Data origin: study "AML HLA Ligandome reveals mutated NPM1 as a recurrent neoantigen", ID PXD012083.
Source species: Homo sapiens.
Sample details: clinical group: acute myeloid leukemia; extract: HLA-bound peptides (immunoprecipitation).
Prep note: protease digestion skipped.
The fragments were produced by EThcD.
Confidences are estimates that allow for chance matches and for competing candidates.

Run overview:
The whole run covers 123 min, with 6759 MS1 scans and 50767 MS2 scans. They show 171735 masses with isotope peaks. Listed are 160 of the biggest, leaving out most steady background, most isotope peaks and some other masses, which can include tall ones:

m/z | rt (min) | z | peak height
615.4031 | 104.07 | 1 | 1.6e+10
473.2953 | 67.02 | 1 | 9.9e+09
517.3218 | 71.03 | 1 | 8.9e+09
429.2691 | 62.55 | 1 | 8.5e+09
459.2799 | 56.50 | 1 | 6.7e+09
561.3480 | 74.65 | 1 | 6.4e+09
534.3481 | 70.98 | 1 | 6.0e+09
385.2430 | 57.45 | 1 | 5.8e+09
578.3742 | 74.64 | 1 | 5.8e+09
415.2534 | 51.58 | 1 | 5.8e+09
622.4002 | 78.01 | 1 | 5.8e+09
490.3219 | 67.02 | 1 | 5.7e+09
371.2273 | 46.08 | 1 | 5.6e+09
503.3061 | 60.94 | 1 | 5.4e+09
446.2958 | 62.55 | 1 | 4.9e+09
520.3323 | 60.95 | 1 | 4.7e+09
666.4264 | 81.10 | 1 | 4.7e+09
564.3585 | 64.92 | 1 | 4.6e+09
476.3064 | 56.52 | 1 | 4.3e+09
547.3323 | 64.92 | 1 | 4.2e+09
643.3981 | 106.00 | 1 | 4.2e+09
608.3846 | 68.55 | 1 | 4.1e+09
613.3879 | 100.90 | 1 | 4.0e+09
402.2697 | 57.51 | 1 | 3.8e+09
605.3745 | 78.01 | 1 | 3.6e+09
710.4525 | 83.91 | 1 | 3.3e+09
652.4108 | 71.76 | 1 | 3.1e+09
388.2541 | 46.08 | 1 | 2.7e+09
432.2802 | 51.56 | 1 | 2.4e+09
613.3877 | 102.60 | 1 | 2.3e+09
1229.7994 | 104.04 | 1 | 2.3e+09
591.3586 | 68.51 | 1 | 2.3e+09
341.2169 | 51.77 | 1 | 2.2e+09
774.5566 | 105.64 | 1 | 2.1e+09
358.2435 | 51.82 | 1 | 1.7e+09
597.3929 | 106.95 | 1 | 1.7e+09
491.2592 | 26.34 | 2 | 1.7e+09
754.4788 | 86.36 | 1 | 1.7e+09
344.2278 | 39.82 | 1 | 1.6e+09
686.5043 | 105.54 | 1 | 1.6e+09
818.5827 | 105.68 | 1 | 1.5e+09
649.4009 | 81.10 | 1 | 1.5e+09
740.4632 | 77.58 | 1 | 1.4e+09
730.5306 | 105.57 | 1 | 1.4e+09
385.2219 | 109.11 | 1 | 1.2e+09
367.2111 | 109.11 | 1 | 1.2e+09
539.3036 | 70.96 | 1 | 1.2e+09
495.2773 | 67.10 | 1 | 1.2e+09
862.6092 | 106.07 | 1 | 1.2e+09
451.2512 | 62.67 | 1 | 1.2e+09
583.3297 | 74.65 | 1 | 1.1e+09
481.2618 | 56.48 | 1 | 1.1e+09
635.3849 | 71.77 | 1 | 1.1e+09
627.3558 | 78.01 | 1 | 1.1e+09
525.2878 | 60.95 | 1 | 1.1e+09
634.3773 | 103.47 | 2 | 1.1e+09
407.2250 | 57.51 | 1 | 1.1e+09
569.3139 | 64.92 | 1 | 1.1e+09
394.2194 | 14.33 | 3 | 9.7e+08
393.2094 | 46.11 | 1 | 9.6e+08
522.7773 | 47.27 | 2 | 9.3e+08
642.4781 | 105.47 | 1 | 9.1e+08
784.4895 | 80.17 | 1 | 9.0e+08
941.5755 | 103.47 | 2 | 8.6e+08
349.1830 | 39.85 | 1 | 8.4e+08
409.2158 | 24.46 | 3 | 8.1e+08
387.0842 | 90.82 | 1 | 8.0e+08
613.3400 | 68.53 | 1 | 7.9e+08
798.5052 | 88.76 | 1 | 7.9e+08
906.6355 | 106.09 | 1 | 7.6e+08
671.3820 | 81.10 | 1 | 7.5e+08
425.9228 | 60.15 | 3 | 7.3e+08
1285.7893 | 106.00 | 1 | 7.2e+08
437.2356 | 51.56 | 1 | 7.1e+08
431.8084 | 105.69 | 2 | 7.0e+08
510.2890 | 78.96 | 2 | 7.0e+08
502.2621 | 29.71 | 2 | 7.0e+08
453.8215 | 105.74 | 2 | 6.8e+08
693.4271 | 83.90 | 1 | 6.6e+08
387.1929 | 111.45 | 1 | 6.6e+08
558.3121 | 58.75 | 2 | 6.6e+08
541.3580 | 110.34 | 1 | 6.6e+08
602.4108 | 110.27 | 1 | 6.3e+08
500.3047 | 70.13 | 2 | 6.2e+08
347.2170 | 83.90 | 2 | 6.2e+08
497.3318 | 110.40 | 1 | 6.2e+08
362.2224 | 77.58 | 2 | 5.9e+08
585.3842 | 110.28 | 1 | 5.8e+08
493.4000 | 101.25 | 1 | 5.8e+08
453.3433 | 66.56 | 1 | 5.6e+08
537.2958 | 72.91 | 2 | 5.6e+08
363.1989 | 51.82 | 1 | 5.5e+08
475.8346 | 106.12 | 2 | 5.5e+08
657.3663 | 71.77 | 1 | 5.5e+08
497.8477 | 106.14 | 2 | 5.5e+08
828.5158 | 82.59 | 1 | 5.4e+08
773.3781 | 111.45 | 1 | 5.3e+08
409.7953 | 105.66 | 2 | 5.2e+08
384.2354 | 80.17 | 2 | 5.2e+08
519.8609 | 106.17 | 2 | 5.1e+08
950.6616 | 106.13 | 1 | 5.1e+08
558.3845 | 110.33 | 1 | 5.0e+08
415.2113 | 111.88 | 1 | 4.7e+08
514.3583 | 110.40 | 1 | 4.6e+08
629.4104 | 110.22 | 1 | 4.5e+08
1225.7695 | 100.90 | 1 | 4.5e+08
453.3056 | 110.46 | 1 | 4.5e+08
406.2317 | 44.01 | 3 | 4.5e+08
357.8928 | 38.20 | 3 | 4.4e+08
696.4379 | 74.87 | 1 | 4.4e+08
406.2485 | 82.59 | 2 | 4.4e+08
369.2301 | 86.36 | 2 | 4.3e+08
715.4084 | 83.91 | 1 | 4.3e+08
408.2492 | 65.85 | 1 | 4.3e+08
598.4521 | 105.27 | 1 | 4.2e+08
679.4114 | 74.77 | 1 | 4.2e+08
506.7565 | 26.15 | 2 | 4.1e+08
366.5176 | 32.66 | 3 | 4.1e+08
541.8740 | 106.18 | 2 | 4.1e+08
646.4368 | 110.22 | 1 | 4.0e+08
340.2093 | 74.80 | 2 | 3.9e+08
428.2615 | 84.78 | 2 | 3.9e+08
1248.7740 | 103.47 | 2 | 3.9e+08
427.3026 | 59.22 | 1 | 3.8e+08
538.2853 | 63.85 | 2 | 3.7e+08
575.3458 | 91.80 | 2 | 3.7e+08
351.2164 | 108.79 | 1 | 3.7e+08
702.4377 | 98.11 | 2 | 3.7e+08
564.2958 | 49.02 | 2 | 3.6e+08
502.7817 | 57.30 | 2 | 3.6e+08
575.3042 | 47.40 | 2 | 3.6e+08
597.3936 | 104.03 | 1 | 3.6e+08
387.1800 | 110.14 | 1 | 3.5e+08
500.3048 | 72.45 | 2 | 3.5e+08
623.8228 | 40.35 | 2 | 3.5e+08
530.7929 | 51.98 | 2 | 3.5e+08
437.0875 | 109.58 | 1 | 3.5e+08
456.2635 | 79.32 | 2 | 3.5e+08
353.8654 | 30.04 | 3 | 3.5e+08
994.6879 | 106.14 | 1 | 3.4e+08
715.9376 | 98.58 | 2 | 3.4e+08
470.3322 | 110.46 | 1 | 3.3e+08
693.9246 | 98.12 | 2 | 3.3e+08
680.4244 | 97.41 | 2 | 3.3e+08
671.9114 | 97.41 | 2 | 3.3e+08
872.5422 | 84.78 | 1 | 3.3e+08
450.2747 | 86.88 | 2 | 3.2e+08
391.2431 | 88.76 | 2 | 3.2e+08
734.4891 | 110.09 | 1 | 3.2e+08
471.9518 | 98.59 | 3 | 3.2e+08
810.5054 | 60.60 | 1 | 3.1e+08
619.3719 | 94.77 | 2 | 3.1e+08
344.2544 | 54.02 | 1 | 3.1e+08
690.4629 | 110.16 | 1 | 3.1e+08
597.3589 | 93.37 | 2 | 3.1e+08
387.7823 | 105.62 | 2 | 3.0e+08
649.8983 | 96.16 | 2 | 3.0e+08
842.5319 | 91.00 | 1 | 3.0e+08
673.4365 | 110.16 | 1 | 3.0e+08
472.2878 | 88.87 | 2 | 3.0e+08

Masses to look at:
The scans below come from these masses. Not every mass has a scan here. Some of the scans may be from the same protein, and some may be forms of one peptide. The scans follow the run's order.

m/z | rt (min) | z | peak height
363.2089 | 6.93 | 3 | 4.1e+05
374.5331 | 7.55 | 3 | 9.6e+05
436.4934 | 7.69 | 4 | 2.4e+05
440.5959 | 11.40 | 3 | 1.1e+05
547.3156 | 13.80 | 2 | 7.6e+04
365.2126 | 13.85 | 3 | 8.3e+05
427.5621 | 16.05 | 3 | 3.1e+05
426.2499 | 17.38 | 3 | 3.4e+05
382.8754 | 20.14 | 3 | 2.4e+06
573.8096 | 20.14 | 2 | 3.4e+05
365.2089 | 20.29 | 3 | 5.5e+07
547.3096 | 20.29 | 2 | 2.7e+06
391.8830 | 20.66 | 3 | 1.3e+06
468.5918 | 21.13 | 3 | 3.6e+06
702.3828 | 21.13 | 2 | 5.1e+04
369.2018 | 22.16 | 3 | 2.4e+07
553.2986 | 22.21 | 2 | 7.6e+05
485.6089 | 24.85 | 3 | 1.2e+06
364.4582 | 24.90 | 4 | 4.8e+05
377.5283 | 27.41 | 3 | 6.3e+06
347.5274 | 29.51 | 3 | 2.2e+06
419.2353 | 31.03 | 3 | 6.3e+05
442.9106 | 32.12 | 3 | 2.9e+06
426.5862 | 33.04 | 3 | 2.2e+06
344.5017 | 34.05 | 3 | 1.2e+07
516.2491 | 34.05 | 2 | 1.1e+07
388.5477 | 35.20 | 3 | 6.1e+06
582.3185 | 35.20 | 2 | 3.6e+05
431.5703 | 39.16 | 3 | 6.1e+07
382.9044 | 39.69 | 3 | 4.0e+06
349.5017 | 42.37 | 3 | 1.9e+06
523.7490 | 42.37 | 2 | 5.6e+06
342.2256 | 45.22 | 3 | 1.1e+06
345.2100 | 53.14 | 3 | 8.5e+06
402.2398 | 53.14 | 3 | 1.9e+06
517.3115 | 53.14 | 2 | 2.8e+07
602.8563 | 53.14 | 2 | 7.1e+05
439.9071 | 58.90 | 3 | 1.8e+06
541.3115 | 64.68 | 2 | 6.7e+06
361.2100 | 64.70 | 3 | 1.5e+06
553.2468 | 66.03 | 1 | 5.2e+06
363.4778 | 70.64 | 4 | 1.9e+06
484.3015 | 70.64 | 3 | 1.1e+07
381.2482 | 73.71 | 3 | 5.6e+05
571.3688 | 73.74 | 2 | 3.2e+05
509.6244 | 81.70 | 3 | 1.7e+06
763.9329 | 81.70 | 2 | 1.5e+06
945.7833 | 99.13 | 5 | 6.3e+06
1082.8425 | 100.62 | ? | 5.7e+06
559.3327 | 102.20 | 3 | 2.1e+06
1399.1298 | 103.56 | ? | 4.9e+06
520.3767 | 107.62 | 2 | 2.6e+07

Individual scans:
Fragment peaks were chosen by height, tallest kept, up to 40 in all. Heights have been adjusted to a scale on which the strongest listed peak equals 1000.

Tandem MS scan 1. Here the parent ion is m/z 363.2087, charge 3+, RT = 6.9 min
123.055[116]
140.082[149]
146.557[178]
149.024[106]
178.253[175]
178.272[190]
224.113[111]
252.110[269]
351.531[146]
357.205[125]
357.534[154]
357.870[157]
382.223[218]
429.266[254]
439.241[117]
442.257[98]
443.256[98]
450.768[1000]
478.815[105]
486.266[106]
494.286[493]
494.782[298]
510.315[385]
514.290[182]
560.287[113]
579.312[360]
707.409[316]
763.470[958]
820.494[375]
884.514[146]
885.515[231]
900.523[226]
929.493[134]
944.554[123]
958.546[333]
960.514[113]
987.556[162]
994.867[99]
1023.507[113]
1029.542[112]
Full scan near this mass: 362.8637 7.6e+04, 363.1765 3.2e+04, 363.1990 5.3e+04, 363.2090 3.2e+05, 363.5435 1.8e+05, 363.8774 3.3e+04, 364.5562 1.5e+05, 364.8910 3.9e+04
Call: NHIKRPHSV
Assignment confidence: high, 99%
From: Ankyrin repeat domain-containing protein 17 (ANKRD17, O75179)
Assignments: 579.312 z5, 707.409 z6, 820.494 z7, 252.110 b2, 442.257 b7++, 382.223 c3, 510.315 c4, 763.470 c6, 900.523 c7, 450.768 c7++, 987.556 c8, 494.286 c8++, 224.113 a2, 357.205 p-H2O+++, 357.534 p-NH3+++, 357.870 p-NH3+++ M+1

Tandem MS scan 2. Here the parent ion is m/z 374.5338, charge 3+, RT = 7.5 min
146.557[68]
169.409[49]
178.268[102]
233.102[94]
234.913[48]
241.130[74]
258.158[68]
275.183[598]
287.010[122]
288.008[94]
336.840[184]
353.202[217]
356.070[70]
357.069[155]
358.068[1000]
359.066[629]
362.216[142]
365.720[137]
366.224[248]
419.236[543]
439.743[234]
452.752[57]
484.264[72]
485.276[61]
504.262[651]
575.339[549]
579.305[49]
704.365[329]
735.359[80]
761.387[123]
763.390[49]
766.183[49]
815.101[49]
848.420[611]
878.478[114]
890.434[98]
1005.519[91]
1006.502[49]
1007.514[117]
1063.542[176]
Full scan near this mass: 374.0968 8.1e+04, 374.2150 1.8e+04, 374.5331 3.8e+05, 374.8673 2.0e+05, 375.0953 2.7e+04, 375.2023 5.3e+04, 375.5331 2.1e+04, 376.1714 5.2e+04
Call: TRSGRRM(ox)EL
Assignment confidence: high, 99%
From: Lysosomal acid glucosylceramidase (GBA1, P04062)
Assignments: 704.365 z5, 761.387 z6, 848.420 z7, 258.158 b2, 275.183 c2, 362.216 c3, 419.236 c4, 575.339 c5, 366.224 c6++, 878.478 c7, 439.743 c7++, 1007.514 c8, 504.262 c8++, 241.130 b2-NH3, 353.202 p-CH4SO+++

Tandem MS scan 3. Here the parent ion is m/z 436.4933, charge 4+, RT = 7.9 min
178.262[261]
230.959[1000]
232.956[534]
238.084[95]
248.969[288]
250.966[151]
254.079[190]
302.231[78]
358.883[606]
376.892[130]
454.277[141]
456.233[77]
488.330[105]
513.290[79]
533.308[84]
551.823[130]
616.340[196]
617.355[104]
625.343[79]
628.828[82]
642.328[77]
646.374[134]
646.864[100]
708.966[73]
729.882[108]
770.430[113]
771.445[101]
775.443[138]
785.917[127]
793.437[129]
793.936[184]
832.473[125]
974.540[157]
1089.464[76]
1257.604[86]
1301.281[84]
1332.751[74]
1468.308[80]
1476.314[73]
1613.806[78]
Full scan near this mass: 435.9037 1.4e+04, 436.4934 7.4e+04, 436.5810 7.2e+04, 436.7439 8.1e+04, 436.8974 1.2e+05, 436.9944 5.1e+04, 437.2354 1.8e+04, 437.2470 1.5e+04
Call: RKVSSAEGAAKEEPKR
Assignment confidence: high, 99%
From: Non-histone chromosomal protein HMG-14 (HMGN1, P05114)
Assignments: 729.882 y14++, 793.936 y15++, 513.290 z4, 642.328 z5, 770.430 z6, 628.828 z12++, 785.917 z15++, 302.231 c2, 488.330 c4, 775.443 c7, 832.473 c8, 974.540 c10, 551.823 c11++, 616.340 c12++, 793.437 c15++, 454.277 b4-NH3

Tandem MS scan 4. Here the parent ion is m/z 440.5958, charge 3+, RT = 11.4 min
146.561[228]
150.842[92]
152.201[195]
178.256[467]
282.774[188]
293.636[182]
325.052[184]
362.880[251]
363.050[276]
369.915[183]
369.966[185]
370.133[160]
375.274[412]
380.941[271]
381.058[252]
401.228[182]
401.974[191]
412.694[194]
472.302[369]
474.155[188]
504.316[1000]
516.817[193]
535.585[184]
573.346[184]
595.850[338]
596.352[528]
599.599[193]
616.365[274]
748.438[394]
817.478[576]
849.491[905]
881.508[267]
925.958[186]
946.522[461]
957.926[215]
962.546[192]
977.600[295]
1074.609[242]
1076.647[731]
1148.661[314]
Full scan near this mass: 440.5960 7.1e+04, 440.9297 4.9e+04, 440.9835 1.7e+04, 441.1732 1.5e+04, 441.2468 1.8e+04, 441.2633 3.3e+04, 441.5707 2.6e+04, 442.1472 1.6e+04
Call: KTKELMTKVNK
Assignment confidence: high, 99%
From: Centromere protein R (ITGB3BP, Q13352)
Assignments: 962.546 y8, 596.352 y10++, 472.302 z4, 573.346 z5, 817.478 z7, 946.522 z8, 1074.609 z9, 375.274 c3, 504.316 c4, 748.438 c6, 849.491 c7, 977.600 c8, 1076.647 c9, 595.850 c10++

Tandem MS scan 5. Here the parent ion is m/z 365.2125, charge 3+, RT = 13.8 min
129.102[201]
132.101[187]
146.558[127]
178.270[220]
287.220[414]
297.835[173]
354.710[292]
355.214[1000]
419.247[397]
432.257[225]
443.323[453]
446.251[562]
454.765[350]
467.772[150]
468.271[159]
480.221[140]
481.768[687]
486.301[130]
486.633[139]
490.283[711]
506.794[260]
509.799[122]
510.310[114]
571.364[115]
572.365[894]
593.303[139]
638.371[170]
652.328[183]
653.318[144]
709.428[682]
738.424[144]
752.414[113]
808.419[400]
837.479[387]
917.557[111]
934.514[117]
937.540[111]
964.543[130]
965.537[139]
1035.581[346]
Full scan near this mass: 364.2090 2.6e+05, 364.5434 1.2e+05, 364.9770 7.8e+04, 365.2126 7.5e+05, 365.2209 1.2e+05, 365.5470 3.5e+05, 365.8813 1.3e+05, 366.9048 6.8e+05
Call: IRREHQAAL
Assignment confidence: high, 99%
From: Abnormal spindle-like microcephaly-associated protein (ASPM, Q8IZT6)
Assignments: 132.101 y1, 652.328 z6, 808.419 z7, 446.251 b7++, 481.768 b8++, 287.220 c2, 443.323 c3, 572.365 c4, 709.428 c5, 355.214 c5++, 837.479 c6, 419.247 c6++, 454.765 c7++, 490.283 c8++, 965.537 z8+H

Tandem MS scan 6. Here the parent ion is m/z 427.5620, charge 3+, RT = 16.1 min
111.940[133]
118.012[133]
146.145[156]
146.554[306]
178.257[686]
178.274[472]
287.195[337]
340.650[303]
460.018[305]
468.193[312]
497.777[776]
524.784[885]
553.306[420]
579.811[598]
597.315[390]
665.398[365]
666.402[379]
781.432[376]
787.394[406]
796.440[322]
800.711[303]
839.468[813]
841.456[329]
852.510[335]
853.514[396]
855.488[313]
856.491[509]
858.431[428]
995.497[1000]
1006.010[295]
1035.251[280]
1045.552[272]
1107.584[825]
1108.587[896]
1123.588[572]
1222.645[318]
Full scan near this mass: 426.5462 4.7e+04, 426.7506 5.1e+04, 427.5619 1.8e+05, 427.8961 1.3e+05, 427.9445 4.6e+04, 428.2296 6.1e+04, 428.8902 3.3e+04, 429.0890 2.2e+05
Call: SAQPTDLGAHKR
Assignment confidence: high, 99%
From: Interferon regulatory factor 2-binding protein 2 (IRF2BP2, Q7Z5L9)
Assignments: 796.440 y7, 497.777 y9++, 597.315 y11++, 287.195 z2, 665.398 z6, 787.394 c8, 858.431 c9, 995.497 c10, 1123.588 c11, 666.402 z6+H, 781.432 z7+H, 1107.584 z10+H, 1108.587 z10+H M+1

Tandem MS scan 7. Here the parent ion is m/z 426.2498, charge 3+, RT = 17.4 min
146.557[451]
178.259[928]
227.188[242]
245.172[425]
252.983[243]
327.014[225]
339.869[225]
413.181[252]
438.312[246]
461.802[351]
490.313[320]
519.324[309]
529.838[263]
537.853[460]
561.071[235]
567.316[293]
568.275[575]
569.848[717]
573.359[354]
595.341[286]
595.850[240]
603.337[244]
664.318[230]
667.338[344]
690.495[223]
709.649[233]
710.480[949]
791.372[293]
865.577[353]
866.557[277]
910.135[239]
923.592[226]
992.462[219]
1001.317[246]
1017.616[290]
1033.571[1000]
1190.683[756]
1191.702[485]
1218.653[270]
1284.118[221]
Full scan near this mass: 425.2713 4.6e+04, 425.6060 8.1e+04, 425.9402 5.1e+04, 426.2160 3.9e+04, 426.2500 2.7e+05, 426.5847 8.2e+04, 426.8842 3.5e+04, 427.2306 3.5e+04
Call: ARIPRVRGGGTH
Assignment confidence: high, 99%
From: Large ribosomal subunit protein uL4 (RPL4, P36578)
Assignments: 568.275 z6, 667.338 z7, 1033.571 z10, 595.341 z11++, 245.172 c2, 710.480 c6, 923.592 c8, 519.324 c10++, 569.848 c11++, 1190.683 z11+H

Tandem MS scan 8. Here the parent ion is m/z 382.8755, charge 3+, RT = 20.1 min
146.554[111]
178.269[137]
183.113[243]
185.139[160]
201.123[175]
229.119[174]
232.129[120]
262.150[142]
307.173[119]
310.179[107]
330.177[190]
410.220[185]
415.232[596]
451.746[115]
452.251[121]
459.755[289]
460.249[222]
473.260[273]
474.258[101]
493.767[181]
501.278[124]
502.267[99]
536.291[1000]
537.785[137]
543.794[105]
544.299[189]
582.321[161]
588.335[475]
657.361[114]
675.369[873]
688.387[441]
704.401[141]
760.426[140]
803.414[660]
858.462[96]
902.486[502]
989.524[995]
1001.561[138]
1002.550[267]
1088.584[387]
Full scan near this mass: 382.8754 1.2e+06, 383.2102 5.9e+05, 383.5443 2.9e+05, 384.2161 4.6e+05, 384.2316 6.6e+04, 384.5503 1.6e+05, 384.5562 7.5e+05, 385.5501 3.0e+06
Call: EVVDKSQVSR
Assignment confidence: high, 99%
From: Lethal(3)malignant brain tumor-like protein 2 (L3MBTL2, Q969R5)
Assignments: 262.150 y2, 704.401 y6, 410.220 y7++, 459.755 y8++, 473.260 z4, 688.387 z6, 1001.561 z9, 501.278 z9++, 229.119 b2, 460.249 c4, 588.335 c5, 675.369 c6, 803.414 c7, 902.486 c8, 451.746 c8++, 989.524 c9, 310.179 b3-H2O, 201.123 a2, 452.251 c8++ M+1

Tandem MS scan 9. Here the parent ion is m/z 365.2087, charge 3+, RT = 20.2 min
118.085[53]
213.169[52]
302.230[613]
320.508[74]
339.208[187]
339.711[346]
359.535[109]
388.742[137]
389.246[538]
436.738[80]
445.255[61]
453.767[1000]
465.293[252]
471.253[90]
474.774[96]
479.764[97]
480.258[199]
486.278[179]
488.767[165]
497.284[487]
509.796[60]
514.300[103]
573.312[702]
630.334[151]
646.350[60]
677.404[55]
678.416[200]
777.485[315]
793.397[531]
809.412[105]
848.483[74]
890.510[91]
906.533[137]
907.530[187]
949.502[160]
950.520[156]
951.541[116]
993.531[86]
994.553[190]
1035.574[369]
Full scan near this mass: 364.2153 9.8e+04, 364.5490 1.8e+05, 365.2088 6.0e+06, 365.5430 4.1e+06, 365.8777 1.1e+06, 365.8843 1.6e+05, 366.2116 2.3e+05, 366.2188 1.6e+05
Call: KRYGRVESV
Assignment confidence: high, 99%
From: Msx2-interacting protein (SPEN, Q96T58)
Assignments: 118.085 y1, 646.350 y6, 809.412 y7, 573.312 z5, 630.334 z6, 793.397 z7, 949.502 z8, 445.255 b7++, 488.767 b8++, 302.230 c2, 465.293 c3, 678.416 c5, 339.711 c5++, 777.485 c6, 389.246 c6++, 906.533 c7, 453.767 c7++, 497.284 c8++, 436.738 b7-NH3++, 479.764 b8-H2O++, 480.258 b8-NH3++, 677.404 c5-H, 359.535 p-NH3+++

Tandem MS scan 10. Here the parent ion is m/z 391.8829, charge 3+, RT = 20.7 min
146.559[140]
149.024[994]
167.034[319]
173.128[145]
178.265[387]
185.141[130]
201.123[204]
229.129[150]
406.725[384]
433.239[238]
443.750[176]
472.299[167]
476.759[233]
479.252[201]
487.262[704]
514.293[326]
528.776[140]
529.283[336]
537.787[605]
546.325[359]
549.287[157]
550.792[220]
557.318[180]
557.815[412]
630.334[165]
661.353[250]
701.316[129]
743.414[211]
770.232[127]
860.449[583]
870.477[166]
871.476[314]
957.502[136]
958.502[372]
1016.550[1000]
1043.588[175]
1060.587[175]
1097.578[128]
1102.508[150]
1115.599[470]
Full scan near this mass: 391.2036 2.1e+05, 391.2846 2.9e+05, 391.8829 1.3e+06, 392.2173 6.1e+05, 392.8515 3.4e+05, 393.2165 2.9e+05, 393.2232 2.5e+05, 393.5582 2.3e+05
Call: VTSQIDAQRR
Assignment confidence: high, 99%
From: THO complex subunit 4 (ALYREF, Q86V81)
Assignments: 443.750 y7++, 487.262 y8++, 537.787 y9++, 514.293 z4, 870.477 z7, 957.502 z8, 479.252 z8++, 201.123 b2, 433.239 c4, 546.325 c5, 661.353 c6, 860.449 c8, 1016.550 c9, 528.776 y9-H2O++, 630.334 z5+H, 743.414 z6+H, 871.476 z7+H, 958.502 z8+H, 173.128 a2

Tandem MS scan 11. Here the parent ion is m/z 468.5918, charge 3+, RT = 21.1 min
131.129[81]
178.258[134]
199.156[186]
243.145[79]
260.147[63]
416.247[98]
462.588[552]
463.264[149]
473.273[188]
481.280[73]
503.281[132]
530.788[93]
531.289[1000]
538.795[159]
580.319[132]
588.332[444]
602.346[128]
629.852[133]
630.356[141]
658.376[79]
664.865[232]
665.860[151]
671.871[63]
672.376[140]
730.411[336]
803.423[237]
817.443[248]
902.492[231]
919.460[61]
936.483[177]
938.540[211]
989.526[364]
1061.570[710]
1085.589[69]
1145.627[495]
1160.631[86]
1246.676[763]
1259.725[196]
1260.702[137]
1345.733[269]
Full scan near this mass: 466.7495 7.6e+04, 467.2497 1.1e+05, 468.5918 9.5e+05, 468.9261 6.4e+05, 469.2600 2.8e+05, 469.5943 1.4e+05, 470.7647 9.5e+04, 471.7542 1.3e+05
Compared with scan 8, this peptide measures about 257.15 Da heavier. Shared peaks include that scan's c5, c7, c8 and c9. Moved by the same mass, divided by the ion's charge: scan 8's y7++ to 538.795 (y9++ here), z4 to 730.411 (z6 here), z9++ to 629.852 (z11++ here).
Call: EVVDKSQVSRTR
Assignment confidence: high, 99%
From: Lethal(3)malignant brain tumor-like protein 2 (L3MBTL2, Q969R5)
Assignments: 481.280 y8++, 538.795 y9++, 260.147 z2, 416.247 z3, 503.281 z4, 602.346 z5, 730.411 z6, 817.443 z7, 473.273 z8++, 530.788 z9++, 580.319 z10++, 629.852 z11++, 588.332 c5, 803.423 c7, 902.492 c8, 989.526 c9, 1145.627 c10, 1246.676 c11, 1061.570 z9+H, 1160.631 z10+H, 462.588 p-H2O+++, 630.356 z11++ M+1

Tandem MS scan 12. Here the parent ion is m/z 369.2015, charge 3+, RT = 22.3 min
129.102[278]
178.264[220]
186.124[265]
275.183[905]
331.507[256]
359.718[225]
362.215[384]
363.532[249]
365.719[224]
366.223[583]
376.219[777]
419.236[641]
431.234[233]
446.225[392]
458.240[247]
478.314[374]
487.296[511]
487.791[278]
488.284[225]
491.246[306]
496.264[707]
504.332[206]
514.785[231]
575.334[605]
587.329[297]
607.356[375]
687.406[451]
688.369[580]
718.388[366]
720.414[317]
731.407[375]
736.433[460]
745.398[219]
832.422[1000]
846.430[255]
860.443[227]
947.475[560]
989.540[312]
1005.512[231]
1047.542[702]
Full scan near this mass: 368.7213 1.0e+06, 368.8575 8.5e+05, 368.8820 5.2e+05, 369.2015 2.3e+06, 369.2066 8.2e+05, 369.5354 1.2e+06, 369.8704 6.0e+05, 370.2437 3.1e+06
Compared with scan 2, this peptide measures about 16.00 Da lighter. Recurring here: scan 2's c2, c3, c4, c5 and c6++. Moved by the same mass, divided by the ion's charge: scan 2's c8++ to 496.264, z5 to 688.369, z6 to 745.398, z7 to 832.422.
Call: TRSGRRMEL
Assignment confidence: high, 99%
From: Lysosomal acid glucosylceramidase (GBA1, P04062)
Assignments: 688.369 z5, 745.398 z6, 832.422 z7, 275.183 c2, 362.215 c3, 419.236 c4, 575.334 c5, 366.223 c6++, 496.264 c8++

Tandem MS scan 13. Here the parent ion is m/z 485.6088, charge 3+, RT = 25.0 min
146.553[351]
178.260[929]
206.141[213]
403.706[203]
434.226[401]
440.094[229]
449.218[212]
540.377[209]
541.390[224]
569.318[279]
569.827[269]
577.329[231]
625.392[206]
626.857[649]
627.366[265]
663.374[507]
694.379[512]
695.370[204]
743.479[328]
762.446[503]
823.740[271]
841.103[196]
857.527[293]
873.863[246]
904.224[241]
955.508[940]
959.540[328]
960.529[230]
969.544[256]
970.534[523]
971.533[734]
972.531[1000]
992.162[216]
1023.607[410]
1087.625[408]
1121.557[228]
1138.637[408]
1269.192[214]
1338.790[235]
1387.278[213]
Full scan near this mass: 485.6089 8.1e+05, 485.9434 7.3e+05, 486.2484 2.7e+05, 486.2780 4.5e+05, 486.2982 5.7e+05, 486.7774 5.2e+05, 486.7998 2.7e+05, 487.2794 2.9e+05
Call: TTVDIFHKKHTK
Assignment confidence: high, 99%
From: MIT domain-containing protein 1 (MITD1, Q8WV92)
Assignments: 577.329 y9++, 626.857 y10++, 625.392 z5, 762.446 z6, 569.318 z9++, 434.226 c4, 694.379 c6, 959.540 c8, 1087.625 c9, 663.374 c11++, 1023.607 z8+H, 1138.637 z9+H

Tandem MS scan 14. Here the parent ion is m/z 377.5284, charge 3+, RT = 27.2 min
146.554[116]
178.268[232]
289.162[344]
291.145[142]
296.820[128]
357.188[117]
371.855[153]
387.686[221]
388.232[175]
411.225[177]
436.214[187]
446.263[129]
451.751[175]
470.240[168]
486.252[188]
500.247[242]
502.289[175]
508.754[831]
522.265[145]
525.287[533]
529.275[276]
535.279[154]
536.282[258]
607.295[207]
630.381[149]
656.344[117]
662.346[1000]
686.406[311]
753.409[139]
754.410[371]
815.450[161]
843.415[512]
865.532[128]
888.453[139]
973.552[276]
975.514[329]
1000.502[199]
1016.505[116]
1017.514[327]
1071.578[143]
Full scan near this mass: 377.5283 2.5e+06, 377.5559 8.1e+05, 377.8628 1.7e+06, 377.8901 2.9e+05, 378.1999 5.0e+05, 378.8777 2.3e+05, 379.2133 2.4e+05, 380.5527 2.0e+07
Call: DRVHHEPQL
Assignment confidence: high, 99%
From: Calumenin (CALU, O43852)
Assignments: 486.252 y4, 470.240 z4, 607.295 z5, 843.415 z7, 387.686 b6++, 436.214 b7++, 500.247 b8++, 289.162 c2, 388.232 c3, 525.287 c4, 662.346 c5, 888.453 c7, 1016.505 c8, 508.754 c8++, 371.855 p-NH3+++

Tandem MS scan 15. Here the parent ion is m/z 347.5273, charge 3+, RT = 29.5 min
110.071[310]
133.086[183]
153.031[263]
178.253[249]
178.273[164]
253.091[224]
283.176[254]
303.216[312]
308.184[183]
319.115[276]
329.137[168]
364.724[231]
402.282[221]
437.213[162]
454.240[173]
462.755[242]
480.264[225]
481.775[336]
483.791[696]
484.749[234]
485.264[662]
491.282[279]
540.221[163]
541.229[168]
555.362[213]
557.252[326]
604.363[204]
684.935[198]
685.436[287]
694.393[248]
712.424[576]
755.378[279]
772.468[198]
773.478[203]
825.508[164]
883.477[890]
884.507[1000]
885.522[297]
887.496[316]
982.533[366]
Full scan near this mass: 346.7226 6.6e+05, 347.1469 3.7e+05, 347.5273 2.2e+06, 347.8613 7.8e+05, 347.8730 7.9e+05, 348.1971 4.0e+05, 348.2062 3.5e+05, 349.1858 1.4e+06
Call: HDALCVVKR
Assignment confidence: high, 99%
From: T-complex protein 1 subunit alpha (TCP1, P17987)
Assignments: 303.216 y2, 402.282 y3, 604.363 y5, 772.468 z7, 887.496 z8, 253.091 b2, 437.213 b4, 540.221 b5, 454.240 c4, 557.252 c5, 755.378 c7, 883.477 c8, 110.071 imm. H

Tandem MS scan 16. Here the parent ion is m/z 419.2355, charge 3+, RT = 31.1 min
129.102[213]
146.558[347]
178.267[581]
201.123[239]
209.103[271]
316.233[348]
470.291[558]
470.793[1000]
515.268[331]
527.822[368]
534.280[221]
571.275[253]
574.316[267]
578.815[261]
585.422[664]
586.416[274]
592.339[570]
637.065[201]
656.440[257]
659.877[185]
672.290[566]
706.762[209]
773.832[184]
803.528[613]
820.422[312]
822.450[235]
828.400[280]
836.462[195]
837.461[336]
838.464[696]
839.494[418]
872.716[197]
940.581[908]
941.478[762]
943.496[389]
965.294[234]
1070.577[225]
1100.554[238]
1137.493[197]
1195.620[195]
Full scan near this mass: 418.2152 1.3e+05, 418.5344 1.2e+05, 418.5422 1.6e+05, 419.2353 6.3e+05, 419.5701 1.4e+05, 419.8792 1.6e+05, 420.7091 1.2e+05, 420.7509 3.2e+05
Call: VAKLRAFHNEA
Assignment confidence: high, 99%
From: T-complex protein 1 subunit alpha (TCP1, P17987)
Assignments: 578.815 y10++, 672.290 z6, 828.400 z7, 941.478 z8, 316.233 c3, 585.422 c5, 803.528 c7, 940.581 c8, 470.793 c8++, 527.822 c9++, 592.339 c10++, 1070.577 z9+H

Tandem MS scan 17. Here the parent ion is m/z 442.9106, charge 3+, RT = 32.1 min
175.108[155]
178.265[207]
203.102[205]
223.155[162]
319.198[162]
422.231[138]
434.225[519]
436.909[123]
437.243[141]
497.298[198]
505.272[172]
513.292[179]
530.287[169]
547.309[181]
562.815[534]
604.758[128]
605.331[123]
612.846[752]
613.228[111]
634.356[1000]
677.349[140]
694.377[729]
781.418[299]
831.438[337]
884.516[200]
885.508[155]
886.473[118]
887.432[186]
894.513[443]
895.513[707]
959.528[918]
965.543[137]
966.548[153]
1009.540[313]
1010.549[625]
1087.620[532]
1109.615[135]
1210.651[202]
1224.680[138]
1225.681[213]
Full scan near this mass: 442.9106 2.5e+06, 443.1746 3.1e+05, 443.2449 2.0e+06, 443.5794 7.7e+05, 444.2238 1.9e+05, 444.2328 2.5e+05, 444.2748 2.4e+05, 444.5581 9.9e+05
Compared with scan 13, the neutral mass is about 128.09 Da lighter. The peaks in common include scan 13's c4, c6, c8 and c9. Shifted by that mass, divided by the ion's charge: scan 13's y10++ to 562.815 (y9++ here), z5 to 497.298 (z4 here), z6 to 634.356 (z5 here), z9++ to 505.272 (z8++ here).
Call: TTVDIFHKKHT
Assignment confidence: high, 99%
From: MIT domain-containing protein 1 (MITD1, Q8WV92)
Assignments: 562.815 y9++, 1225.681 y10, 497.298 z4, 634.356 z5, 781.418 z6, 894.513 z7, 1009.540 z8, 505.272 z8++, 605.331 z10++, 203.102 b2, 530.287 b5, 677.349 b6, 319.198 c3, 434.225 c4, 547.309 c5, 694.377 c6, 831.438 c7, 959.528 c8, 1087.620 c9, 1224.680 c10, 612.846 c10++, 895.513 z7+H, 1010.549 z8+H, 1109.615 z9+H, 1210.651 z10+H, 175.108 a2, 436.909 p-H2O+++, 437.243 p-H2O+++ M+1

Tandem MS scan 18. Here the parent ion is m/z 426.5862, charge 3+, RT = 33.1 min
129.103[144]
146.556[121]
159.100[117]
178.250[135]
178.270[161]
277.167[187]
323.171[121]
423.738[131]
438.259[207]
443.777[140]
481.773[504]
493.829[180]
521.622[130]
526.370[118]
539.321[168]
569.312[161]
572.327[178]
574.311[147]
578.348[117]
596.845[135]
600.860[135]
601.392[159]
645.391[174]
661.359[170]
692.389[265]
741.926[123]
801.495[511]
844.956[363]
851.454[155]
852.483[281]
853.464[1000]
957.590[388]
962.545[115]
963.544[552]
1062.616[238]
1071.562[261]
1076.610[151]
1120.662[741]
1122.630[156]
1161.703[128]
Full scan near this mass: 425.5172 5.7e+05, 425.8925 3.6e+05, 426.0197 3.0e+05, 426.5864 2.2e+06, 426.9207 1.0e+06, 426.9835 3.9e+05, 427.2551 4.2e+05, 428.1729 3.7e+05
Call: TVVSIQRRYR
Assignment confidence: high, 99%
From: Abnormal spindle-like microcephaly-associated protein (ASPM, Q8IZT6)
Assignments: 539.321 y8++, 159.100 z1, 438.259 z6++, 962.545 z7, 481.773 z7++, 645.391 c6, 801.495 c7, 957.590 c8, 1120.662 c9, 323.171 z2+H, 963.544 z7+H, 1062.616 z8+H

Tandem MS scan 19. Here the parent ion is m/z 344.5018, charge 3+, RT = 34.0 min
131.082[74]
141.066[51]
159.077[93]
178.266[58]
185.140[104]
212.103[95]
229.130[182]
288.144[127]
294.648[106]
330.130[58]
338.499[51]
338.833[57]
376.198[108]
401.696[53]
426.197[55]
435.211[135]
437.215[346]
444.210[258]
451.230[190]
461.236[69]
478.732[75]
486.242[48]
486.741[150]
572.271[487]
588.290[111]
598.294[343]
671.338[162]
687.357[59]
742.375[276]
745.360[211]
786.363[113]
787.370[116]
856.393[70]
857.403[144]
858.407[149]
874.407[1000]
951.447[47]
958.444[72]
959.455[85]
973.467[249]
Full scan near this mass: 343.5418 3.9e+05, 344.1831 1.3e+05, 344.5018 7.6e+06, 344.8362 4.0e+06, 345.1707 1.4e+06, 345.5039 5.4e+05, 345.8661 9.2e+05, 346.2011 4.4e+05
Call: GTADVHFER
Assignment confidence: high, 99%
From: THO complex subunit 4 (ALYREF, Q86V81)
Assignments: 451.230 y3, 588.290 y4, 294.648 y4++, 687.357 y5, 401.696 y6++, 437.215 y7++, 288.144 z2, 435.211 z3, 572.271 z4, 671.338 z5, 786.363 z6, 857.403 z7, 958.444 z8, 159.077 b2, 444.210 b5, 461.236 c5, 598.294 c6, 745.360 c7, 874.407 c8, 856.393 y7-NH3, 478.732 y8-H2O++, 787.370 z6+H, 858.407 z7+H, 959.455 z8+H, 141.066 b2-H2O, 212.103 b3-H2O, 426.197 b5-H2O, 131.082 a2, 338.499 p-H2O+++, 338.833 p-H2O+++ M+1

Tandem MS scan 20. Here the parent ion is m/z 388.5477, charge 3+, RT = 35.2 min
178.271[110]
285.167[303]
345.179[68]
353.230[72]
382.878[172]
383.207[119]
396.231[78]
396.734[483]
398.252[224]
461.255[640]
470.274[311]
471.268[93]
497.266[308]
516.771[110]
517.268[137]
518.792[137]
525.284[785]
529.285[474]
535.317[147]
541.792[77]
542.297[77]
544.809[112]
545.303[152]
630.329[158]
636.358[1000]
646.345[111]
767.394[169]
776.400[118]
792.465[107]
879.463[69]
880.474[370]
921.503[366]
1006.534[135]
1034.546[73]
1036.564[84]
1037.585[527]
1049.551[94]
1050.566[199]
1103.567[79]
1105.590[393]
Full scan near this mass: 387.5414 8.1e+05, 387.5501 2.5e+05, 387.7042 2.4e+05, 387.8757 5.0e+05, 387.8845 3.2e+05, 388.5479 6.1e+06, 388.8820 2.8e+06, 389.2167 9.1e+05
Call: (pyro)-QRIHTREQL
Assignment confidence: high, 99%
From: Zinc finger protein 549 (ZNF549, Q6P9A3)
Assignments: 545.303 y4, 529.285 z4, 630.329 z5, 767.394 z6, 880.474 z7, 518.792 z8++, 516.771 b8++, 285.167 c2, 398.252 c3, 636.358 c5, 792.465 c6, 396.734 c6++, 921.503 c7, 461.255 c7++, 1049.551 c8, 525.284 c8++, 383.207 y6-H2O++, 879.463 y7-NH3, 1037.585 z8+H, 353.230 a3, 517.268 b8++ M+1

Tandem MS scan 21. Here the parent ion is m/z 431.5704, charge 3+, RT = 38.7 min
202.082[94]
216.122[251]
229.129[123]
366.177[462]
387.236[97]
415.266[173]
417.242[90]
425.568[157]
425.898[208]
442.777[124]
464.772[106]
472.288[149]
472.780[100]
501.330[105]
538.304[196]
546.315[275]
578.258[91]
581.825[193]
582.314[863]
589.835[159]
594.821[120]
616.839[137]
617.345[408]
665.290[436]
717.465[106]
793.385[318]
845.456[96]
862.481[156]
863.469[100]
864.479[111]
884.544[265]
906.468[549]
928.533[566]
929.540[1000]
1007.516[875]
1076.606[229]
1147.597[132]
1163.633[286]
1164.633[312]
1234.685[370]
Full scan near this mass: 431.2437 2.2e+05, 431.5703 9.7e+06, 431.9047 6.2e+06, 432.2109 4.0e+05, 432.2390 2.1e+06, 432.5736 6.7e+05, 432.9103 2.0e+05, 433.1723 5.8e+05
Call: NSFDPSKITRK
Assignment confidence: high, 99%
From: Centromere protein R (ITGB3BP, Q13352)
Assignments: 415.266 y7++, 472.780 y8++, 546.315 y9++, 589.835 y10++, 501.330 z4, 928.533 z8, 464.772 z8++, 538.304 z9++, 581.825 z10++, 202.082 b2, 366.177 c3, 578.258 c5, 665.290 c6, 793.385 c7, 906.468 c8, 1007.516 c9, 582.314 c10++, 387.236 y3-NH3, 717.465 z6+H, 929.540 z8+H, 1076.606 z9+H, 425.568 p-H2O+++, 425.898 p-NH3+++

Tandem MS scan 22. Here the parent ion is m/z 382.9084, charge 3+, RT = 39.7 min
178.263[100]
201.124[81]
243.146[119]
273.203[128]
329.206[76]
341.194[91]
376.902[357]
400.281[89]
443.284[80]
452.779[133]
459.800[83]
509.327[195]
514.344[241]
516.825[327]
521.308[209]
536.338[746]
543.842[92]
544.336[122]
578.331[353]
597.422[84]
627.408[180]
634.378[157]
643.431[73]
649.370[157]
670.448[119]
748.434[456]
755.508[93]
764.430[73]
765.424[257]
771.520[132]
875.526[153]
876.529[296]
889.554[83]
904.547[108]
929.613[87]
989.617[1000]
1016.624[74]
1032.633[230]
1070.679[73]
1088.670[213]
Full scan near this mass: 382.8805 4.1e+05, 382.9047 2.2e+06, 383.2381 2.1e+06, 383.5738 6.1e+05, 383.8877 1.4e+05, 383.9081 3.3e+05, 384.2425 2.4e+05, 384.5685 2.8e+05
Call: VRIQRAYKL
Assignment confidence: high, 99%
From: Abnormal spindle-like microcephaly-associated protein (ASPM, Q8IZT6)
Assignments: 634.378 z5, 875.526 z7, 273.203 c2, 514.344 c4, 670.448 c5, 904.547 c7, 452.779 c7++, 1032.633 c8, 516.825 c8++, 876.529 z7+H, 376.902 p-H2O+++

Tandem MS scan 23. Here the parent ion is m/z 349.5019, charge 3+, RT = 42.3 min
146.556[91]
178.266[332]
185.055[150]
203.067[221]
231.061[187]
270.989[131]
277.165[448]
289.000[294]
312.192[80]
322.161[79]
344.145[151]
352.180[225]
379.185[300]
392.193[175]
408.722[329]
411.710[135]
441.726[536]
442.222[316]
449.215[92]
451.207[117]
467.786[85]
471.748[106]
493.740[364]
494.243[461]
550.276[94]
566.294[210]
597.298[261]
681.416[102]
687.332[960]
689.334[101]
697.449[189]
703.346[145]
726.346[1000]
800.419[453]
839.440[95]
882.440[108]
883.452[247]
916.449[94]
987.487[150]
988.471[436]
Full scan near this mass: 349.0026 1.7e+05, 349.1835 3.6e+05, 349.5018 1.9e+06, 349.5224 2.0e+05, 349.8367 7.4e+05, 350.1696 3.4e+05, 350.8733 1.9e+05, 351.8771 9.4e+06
Call: DDLHVERY
Assignment confidence: high, 99%
From: Large ribosomal subunit protein mL55 (MRPL55, Q7Z7F7)
Assignments: 566.294 y4, 703.346 y5, 352.180 y5++, 408.722 y6++, 322.161 z2, 451.207 z3, 550.276 z4, 687.332 z5, 800.419 z6, 231.061 b2, 344.145 b3, 597.298 c5, 726.346 c6, 882.440 c7, 441.726 c7++, 449.215 y3-H2O, 916.449 z7+H, 203.067 a2

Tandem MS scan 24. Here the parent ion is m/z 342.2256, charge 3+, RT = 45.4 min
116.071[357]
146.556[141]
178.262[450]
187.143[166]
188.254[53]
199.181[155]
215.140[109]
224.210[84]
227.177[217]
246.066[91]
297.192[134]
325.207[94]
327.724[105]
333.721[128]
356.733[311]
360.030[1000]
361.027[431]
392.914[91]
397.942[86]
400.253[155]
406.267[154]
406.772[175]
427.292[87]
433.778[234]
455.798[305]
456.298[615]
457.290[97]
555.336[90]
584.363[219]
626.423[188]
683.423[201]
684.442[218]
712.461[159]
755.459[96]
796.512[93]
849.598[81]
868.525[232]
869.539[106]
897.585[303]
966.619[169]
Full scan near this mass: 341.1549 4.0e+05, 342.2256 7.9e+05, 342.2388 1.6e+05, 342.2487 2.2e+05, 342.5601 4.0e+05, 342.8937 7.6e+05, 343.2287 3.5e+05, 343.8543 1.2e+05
Call: IPATRRVVL
Assignment confidence: medium, 75%
From: Eukaryotic translation initiation factor 4E-binding protein 1 (EIF4EBP1, Q13541), if the peptide is right
Assignments: 456.298 y8++, 626.423 z5, 400.253 c4, 712.461 c6, 356.733 c6++, 406.267 c7++, 455.798 c8++, 796.512 y7-H2O

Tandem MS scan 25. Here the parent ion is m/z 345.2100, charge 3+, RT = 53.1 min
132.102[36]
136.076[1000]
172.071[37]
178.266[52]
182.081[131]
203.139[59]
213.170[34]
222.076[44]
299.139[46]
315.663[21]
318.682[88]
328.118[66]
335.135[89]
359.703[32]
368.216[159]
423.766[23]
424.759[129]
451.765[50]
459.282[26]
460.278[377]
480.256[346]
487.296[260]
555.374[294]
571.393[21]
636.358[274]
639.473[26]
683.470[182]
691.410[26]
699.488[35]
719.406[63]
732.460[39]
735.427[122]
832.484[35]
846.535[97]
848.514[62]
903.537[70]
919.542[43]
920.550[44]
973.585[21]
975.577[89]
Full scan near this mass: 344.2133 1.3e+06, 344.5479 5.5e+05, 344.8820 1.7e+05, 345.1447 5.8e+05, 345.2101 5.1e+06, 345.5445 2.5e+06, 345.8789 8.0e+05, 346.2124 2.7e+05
Call: NGYKRVLAL
Assignment confidence: high, 99%
From: Large ribosomal subunit protein uL10 (RPLP0, P05388) (or a close relative)
Assignments: 132.102 y1, 203.139 y2, 571.393 y5, 699.488 y6, 555.374 z5, 683.470 z6, 846.535 z7, 423.766 z7++, 172.071 b2, 335.135 b3, 359.703 b6++, 451.765 b8++, 480.256 c4, 636.358 c5, 318.682 c5++, 735.427 c6, 368.216 c6++, 848.514 c7, 424.759 c7++, 919.542 c8, 460.278 c8++, 136.076 imm. Y, 920.550 c8 M+1

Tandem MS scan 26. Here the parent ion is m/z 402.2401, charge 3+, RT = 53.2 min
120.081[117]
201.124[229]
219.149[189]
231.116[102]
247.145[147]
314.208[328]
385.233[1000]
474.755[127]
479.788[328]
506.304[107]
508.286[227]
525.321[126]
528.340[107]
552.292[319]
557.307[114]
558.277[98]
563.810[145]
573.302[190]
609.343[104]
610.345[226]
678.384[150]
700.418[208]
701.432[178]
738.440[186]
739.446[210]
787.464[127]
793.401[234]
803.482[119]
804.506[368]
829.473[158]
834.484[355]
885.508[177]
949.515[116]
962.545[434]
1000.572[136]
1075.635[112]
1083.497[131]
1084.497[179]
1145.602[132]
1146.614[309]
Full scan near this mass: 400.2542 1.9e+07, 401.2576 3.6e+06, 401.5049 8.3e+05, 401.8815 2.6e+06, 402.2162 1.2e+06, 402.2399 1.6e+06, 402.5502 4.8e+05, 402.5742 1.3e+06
Call: FVIETARQLK
Assignment confidence: high, 99%
From: Interferon regulatory factor 2-binding protein 2 (IRF2BP2, Q7Z5L9) (or a close relative)
Assignments: 479.788 y8++, 528.340 z4, 700.418 z6, 829.473 z7, 247.145 b2, 506.304 c4, 678.384 c6, 834.484 c7, 962.545 c8, 1075.635 c9, 701.432 z6+H, 219.149 a2, 120.081 imm. F

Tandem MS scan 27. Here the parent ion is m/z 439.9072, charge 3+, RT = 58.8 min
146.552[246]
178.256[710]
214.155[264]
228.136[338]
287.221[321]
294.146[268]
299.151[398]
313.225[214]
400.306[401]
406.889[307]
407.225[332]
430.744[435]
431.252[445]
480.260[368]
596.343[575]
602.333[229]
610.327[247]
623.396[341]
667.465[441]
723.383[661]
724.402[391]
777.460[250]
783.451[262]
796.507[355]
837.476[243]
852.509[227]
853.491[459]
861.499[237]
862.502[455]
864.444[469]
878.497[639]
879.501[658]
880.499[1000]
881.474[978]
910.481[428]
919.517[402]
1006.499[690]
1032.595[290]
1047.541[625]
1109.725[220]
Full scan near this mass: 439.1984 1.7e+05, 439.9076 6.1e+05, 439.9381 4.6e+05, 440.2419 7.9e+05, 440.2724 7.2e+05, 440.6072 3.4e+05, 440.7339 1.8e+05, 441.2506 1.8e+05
Call: VPVEPGQWHRL
Assignment confidence: high, 99%
From: Agrin (AGRN, O00468)
Assignments: 406.889 y10+++, 723.383 z5, 1006.499 z8, 214.155 c2, 313.225 c3, 596.343 c6, 724.402 c7, 910.481 c8, 1047.541 c9, 407.225 y10+++ M+1

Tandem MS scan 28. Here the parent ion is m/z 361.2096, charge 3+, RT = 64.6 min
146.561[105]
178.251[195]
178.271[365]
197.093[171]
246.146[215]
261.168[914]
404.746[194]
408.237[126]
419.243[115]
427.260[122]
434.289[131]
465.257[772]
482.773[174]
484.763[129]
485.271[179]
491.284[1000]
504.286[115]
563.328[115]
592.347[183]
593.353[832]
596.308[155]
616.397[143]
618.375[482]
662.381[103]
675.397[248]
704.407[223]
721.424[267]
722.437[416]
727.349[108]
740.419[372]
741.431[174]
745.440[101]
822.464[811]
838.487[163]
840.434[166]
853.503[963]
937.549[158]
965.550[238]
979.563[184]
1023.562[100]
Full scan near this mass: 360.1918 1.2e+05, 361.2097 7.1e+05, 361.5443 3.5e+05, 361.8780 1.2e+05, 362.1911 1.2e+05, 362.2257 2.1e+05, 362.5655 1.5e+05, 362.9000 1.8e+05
Call: SRFGKFIQV
Assignment confidence: high, 99%
From: Unconventional myosin-IXa (MYO9A, B2RTY4) (or a close relative)
Assignments: 246.146 y2, 838.487 y7, 618.375 z5, 675.397 z6, 822.464 z7, 482.773 b8++, 261.168 c2, 408.237 c3, 465.257 c4, 593.353 c5, 740.419 c6, 853.503 c7, 427.260 c7++, 491.284 c8++, 592.347 c5-H

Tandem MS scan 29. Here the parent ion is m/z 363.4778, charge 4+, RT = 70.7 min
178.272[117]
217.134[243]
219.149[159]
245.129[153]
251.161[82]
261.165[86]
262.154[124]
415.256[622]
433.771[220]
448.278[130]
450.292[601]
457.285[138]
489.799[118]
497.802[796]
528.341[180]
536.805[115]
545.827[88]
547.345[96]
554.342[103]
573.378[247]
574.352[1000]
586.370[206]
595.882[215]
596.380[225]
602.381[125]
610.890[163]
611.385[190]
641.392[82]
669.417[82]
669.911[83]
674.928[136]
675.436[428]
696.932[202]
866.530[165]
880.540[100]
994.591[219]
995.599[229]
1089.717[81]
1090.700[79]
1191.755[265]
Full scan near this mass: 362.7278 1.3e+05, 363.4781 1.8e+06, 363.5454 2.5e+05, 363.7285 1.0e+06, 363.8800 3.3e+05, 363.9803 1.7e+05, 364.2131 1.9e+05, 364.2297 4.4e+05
Call: PFLVVRHQLLKT
Assignment confidence: high, 99%
From: Cytochrome c oxidase subunit 7C, mitochondrial (COX7C, P15954)
Assignments: 602.381 y5, 448.278 y7++, 497.802 y8++, 547.345 y9++, 586.370 z5, 489.799 z8++, 595.882 z10++, 669.417 z11++, 245.129 b2, 457.285 b4, 545.827 b9++, 262.154 c2, 573.378 c5, 866.530 c7, 433.771 c7++, 994.591 c8, 554.342 c9++, 610.890 c10++, 674.928 c11++, 450.292 c11+++, 880.540 z7+H, 1191.755 z10+H, 217.134 a2, 596.380 z10++ M+1, 995.599 c8 M+1

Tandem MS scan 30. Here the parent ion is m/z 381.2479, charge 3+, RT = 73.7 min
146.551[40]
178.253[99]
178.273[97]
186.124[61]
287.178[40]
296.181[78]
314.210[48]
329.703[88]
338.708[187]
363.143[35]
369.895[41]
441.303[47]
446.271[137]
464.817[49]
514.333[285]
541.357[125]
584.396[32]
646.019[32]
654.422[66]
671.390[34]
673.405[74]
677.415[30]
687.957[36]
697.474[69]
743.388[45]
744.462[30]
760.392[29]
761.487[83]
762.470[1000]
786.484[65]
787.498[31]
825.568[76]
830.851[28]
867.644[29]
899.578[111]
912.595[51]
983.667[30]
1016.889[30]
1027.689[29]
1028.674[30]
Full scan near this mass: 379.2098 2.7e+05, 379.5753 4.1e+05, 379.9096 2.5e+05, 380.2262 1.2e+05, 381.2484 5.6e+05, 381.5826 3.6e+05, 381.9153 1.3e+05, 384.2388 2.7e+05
Call: NVSKLNILKL
Assignment confidence: high, 99%
From: Large ribosomal subunit protein uL4 (RPL4, P36578)
Assignments: 464.817 y8++, 1027.689 y9, 584.396 z5, 697.474 z6, 825.568 z7, 912.595 z8, 446.271 c4, 673.405 c6, 786.484 c7, 899.578 c8, 514.333 c9++, 186.124 a2

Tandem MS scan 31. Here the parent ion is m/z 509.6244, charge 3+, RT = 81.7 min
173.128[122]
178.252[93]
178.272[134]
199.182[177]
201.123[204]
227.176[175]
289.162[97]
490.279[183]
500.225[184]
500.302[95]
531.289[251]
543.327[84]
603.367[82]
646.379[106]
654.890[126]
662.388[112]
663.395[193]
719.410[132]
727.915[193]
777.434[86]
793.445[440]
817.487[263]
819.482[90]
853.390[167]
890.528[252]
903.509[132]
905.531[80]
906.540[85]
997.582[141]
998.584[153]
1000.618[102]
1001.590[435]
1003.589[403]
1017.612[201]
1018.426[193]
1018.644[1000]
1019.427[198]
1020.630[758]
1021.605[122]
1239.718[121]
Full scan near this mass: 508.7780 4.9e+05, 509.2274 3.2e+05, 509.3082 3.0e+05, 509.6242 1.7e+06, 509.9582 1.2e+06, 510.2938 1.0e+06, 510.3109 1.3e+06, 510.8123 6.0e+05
Call: RDLEKPFLLPVEA
Assignment confidence: fairly high, 90%
From: Elongation factor Tu, mitochondrial (TUFM, P49411)
Assignments: 997.582 z9, 1239.718 z11, 654.890 b11++, 719.410 b12++, 289.162 c2, 531.289 c4, 903.509 c7, 663.395 c11++, 727.915 c12++, 646.379 b11-NH3++, 998.584 z9 M+1

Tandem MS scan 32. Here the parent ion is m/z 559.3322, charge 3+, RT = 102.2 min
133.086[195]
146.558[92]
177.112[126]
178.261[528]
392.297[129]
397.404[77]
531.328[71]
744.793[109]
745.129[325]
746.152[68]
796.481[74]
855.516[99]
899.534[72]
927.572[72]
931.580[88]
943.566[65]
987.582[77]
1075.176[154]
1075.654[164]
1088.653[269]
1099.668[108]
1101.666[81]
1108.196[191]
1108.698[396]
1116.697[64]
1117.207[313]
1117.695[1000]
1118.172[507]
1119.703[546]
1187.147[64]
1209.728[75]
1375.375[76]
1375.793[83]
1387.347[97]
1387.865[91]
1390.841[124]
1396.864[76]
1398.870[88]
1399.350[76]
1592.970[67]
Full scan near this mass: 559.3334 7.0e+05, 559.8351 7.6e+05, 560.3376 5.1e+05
Call: no reliable match

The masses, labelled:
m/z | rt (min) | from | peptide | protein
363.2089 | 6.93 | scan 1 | NHIKRPHSV | ANKRD17
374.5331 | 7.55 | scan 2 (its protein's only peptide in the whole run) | TRSGRRM(ox)EL | GBA1 (rests on one peptide)
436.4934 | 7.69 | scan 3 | RKVSSAEGAAKEEPKR | HMGN1
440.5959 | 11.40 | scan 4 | KTKELMTKVNK | ITGB3BP
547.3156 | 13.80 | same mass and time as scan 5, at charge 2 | IRREHQAAL | ASPM
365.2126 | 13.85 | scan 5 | IRREHQAAL | ASPM
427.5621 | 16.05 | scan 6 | SAQPTDLGAHKR | IRF2BP2
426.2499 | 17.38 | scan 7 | ARIPRVRGGGTH | RPL4
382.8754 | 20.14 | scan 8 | EVVDKSQVSR | L3MBTL2
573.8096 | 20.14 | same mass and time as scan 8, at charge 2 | EVVDKSQVSR | L3MBTL2
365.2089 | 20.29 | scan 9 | KRYGRVESV | SPEN
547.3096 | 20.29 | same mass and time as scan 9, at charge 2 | KRYGRVESV | SPEN
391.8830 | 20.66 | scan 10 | VTSQIDAQRR | ALYREF
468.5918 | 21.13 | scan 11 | EVVDKSQVSRTR | L3MBTL2
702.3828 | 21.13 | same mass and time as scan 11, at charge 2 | EVVDKSQVSRTR | L3MBTL2
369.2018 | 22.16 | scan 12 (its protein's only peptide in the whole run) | TRSGRRMEL | GBA1 (rests on one peptide)
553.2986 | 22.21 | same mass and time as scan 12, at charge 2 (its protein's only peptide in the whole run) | TRSGRRMEL | GBA1 (rests on one peptide)
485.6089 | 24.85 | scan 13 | TTVDIFHKKHTK | MITD1
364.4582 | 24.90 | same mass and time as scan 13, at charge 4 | TTVDIFHKKHTK | MITD1
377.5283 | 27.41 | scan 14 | DRVHHEPQL | CALU
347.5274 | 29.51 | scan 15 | HDALCVVKR | TCP1
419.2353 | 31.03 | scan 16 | VAKLRAFHNEA | TCP1
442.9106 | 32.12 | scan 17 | TTVDIFHKKHT | MITD1
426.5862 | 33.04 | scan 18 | TVVSIQRRYR | ASPM
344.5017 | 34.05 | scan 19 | GTADVHFER | ALYREF
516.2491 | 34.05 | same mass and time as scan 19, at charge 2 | GTADVHFER | ALYREF
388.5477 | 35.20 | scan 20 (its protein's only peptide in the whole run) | (pyro)-QRIHTREQL | ZNF549 (rests on one peptide)
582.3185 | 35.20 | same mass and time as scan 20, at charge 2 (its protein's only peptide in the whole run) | (pyro)-QRIHTREQL | ZNF549 (rests on one peptide)
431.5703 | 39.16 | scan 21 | NSFDPSKITRK | ITGB3BP
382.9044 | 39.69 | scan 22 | VRIQRAYKL | ASPM
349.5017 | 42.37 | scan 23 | DDLHVERY | MRPL55
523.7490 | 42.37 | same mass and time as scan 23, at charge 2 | DDLHVERY | MRPL55
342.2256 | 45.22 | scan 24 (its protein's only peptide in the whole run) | IPATRRVVL (uncertain) | EIF4EBP1, if the peptide is right (rests on one peptide)
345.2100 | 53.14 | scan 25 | NGYKRVLAL | RPLP0 (or a close relative)
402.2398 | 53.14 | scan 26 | FVIETARQLK | IRF2BP2 (or a close relative)
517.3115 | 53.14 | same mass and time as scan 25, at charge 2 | NGYKRVLAL | RPLP0 (or a close relative)
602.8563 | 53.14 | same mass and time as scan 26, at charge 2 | FVIETARQLK | IRF2BP2 (or a close relative)
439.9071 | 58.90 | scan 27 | VPVEPGQWHRL | AGRN
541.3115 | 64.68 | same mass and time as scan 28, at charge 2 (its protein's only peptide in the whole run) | SRFGKFIQV | MYO9A (or a close relative) (rests on one peptide)
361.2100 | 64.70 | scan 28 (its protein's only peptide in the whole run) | SRFGKFIQV | MYO9A (or a close relative) (rests on one peptide)
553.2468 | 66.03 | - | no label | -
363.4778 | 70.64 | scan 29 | PFLVVRHQLLKT | COX7C
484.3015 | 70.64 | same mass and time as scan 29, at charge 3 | PFLVVRHQLLKT | COX7C
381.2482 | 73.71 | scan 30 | NVSKLNILKL | RPL4
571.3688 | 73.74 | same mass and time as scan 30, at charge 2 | NVSKLNILKL | RPL4
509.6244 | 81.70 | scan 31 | RDLEKPFLLPVEA | TUFM
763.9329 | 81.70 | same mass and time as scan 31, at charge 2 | RDLEKPFLLPVEA | TUFM
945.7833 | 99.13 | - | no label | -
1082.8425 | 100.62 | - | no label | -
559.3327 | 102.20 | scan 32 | no label | -
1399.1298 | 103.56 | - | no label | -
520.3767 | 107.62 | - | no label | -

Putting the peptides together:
- Scans 4 and 21: 2 peptides of Centromere protein R (ITGB3BP, Q13352). These scans cover residues 16-26 and 138-148 of its 177 residues.
- Scans 5, 18 and 22: 3 peptides of Abnormal spindle-like microcephaly-associated protein (ASPM, Q8IZT6). These scans cover residues 1894-1902, 2650-2659 and 3122-3130 of its 3477 residues.
- Scans 6 and 26: 2 peptides of Interferon regulatory factor 2-binding protein 2 (IRF2BP2, Q7Z5L9). These scans cover residues 51-60 and 226-237 of its 587 residues. 1 of the peptides could also come from a close relative.
- Scans 7 and 30: 2 peptides of Large ribosomal subunit protein uL4 (RPL4, P36578). These scans cover residues 74-85 and 231-240 of its 427 residues.
- Scans 8 and 11: 2 peptides of Lethal(3)malignant brain tumor-like protein 2 (L3MBTL2, Q969R5). These scans cover residues 330-341 of its 705 residues.
- Scans 10 and 19: 2 peptides of THO complex subunit 4 (ALYREF, Q86V81). These scans cover residues 147-155 and 181-190 of its 257 residues.
- Scans 13 and 17: 2 peptides of MIT domain-containing protein 1 (MITD1, Q8WV92). These scans cover residues 236-247 of its 249 residues.
- Scans 15 and 16: 2 peptides of T-complex protein 1 subunit alpha (TCP1, P17987). These scans cover residues 393-401 and 464-474 of its 556 residues.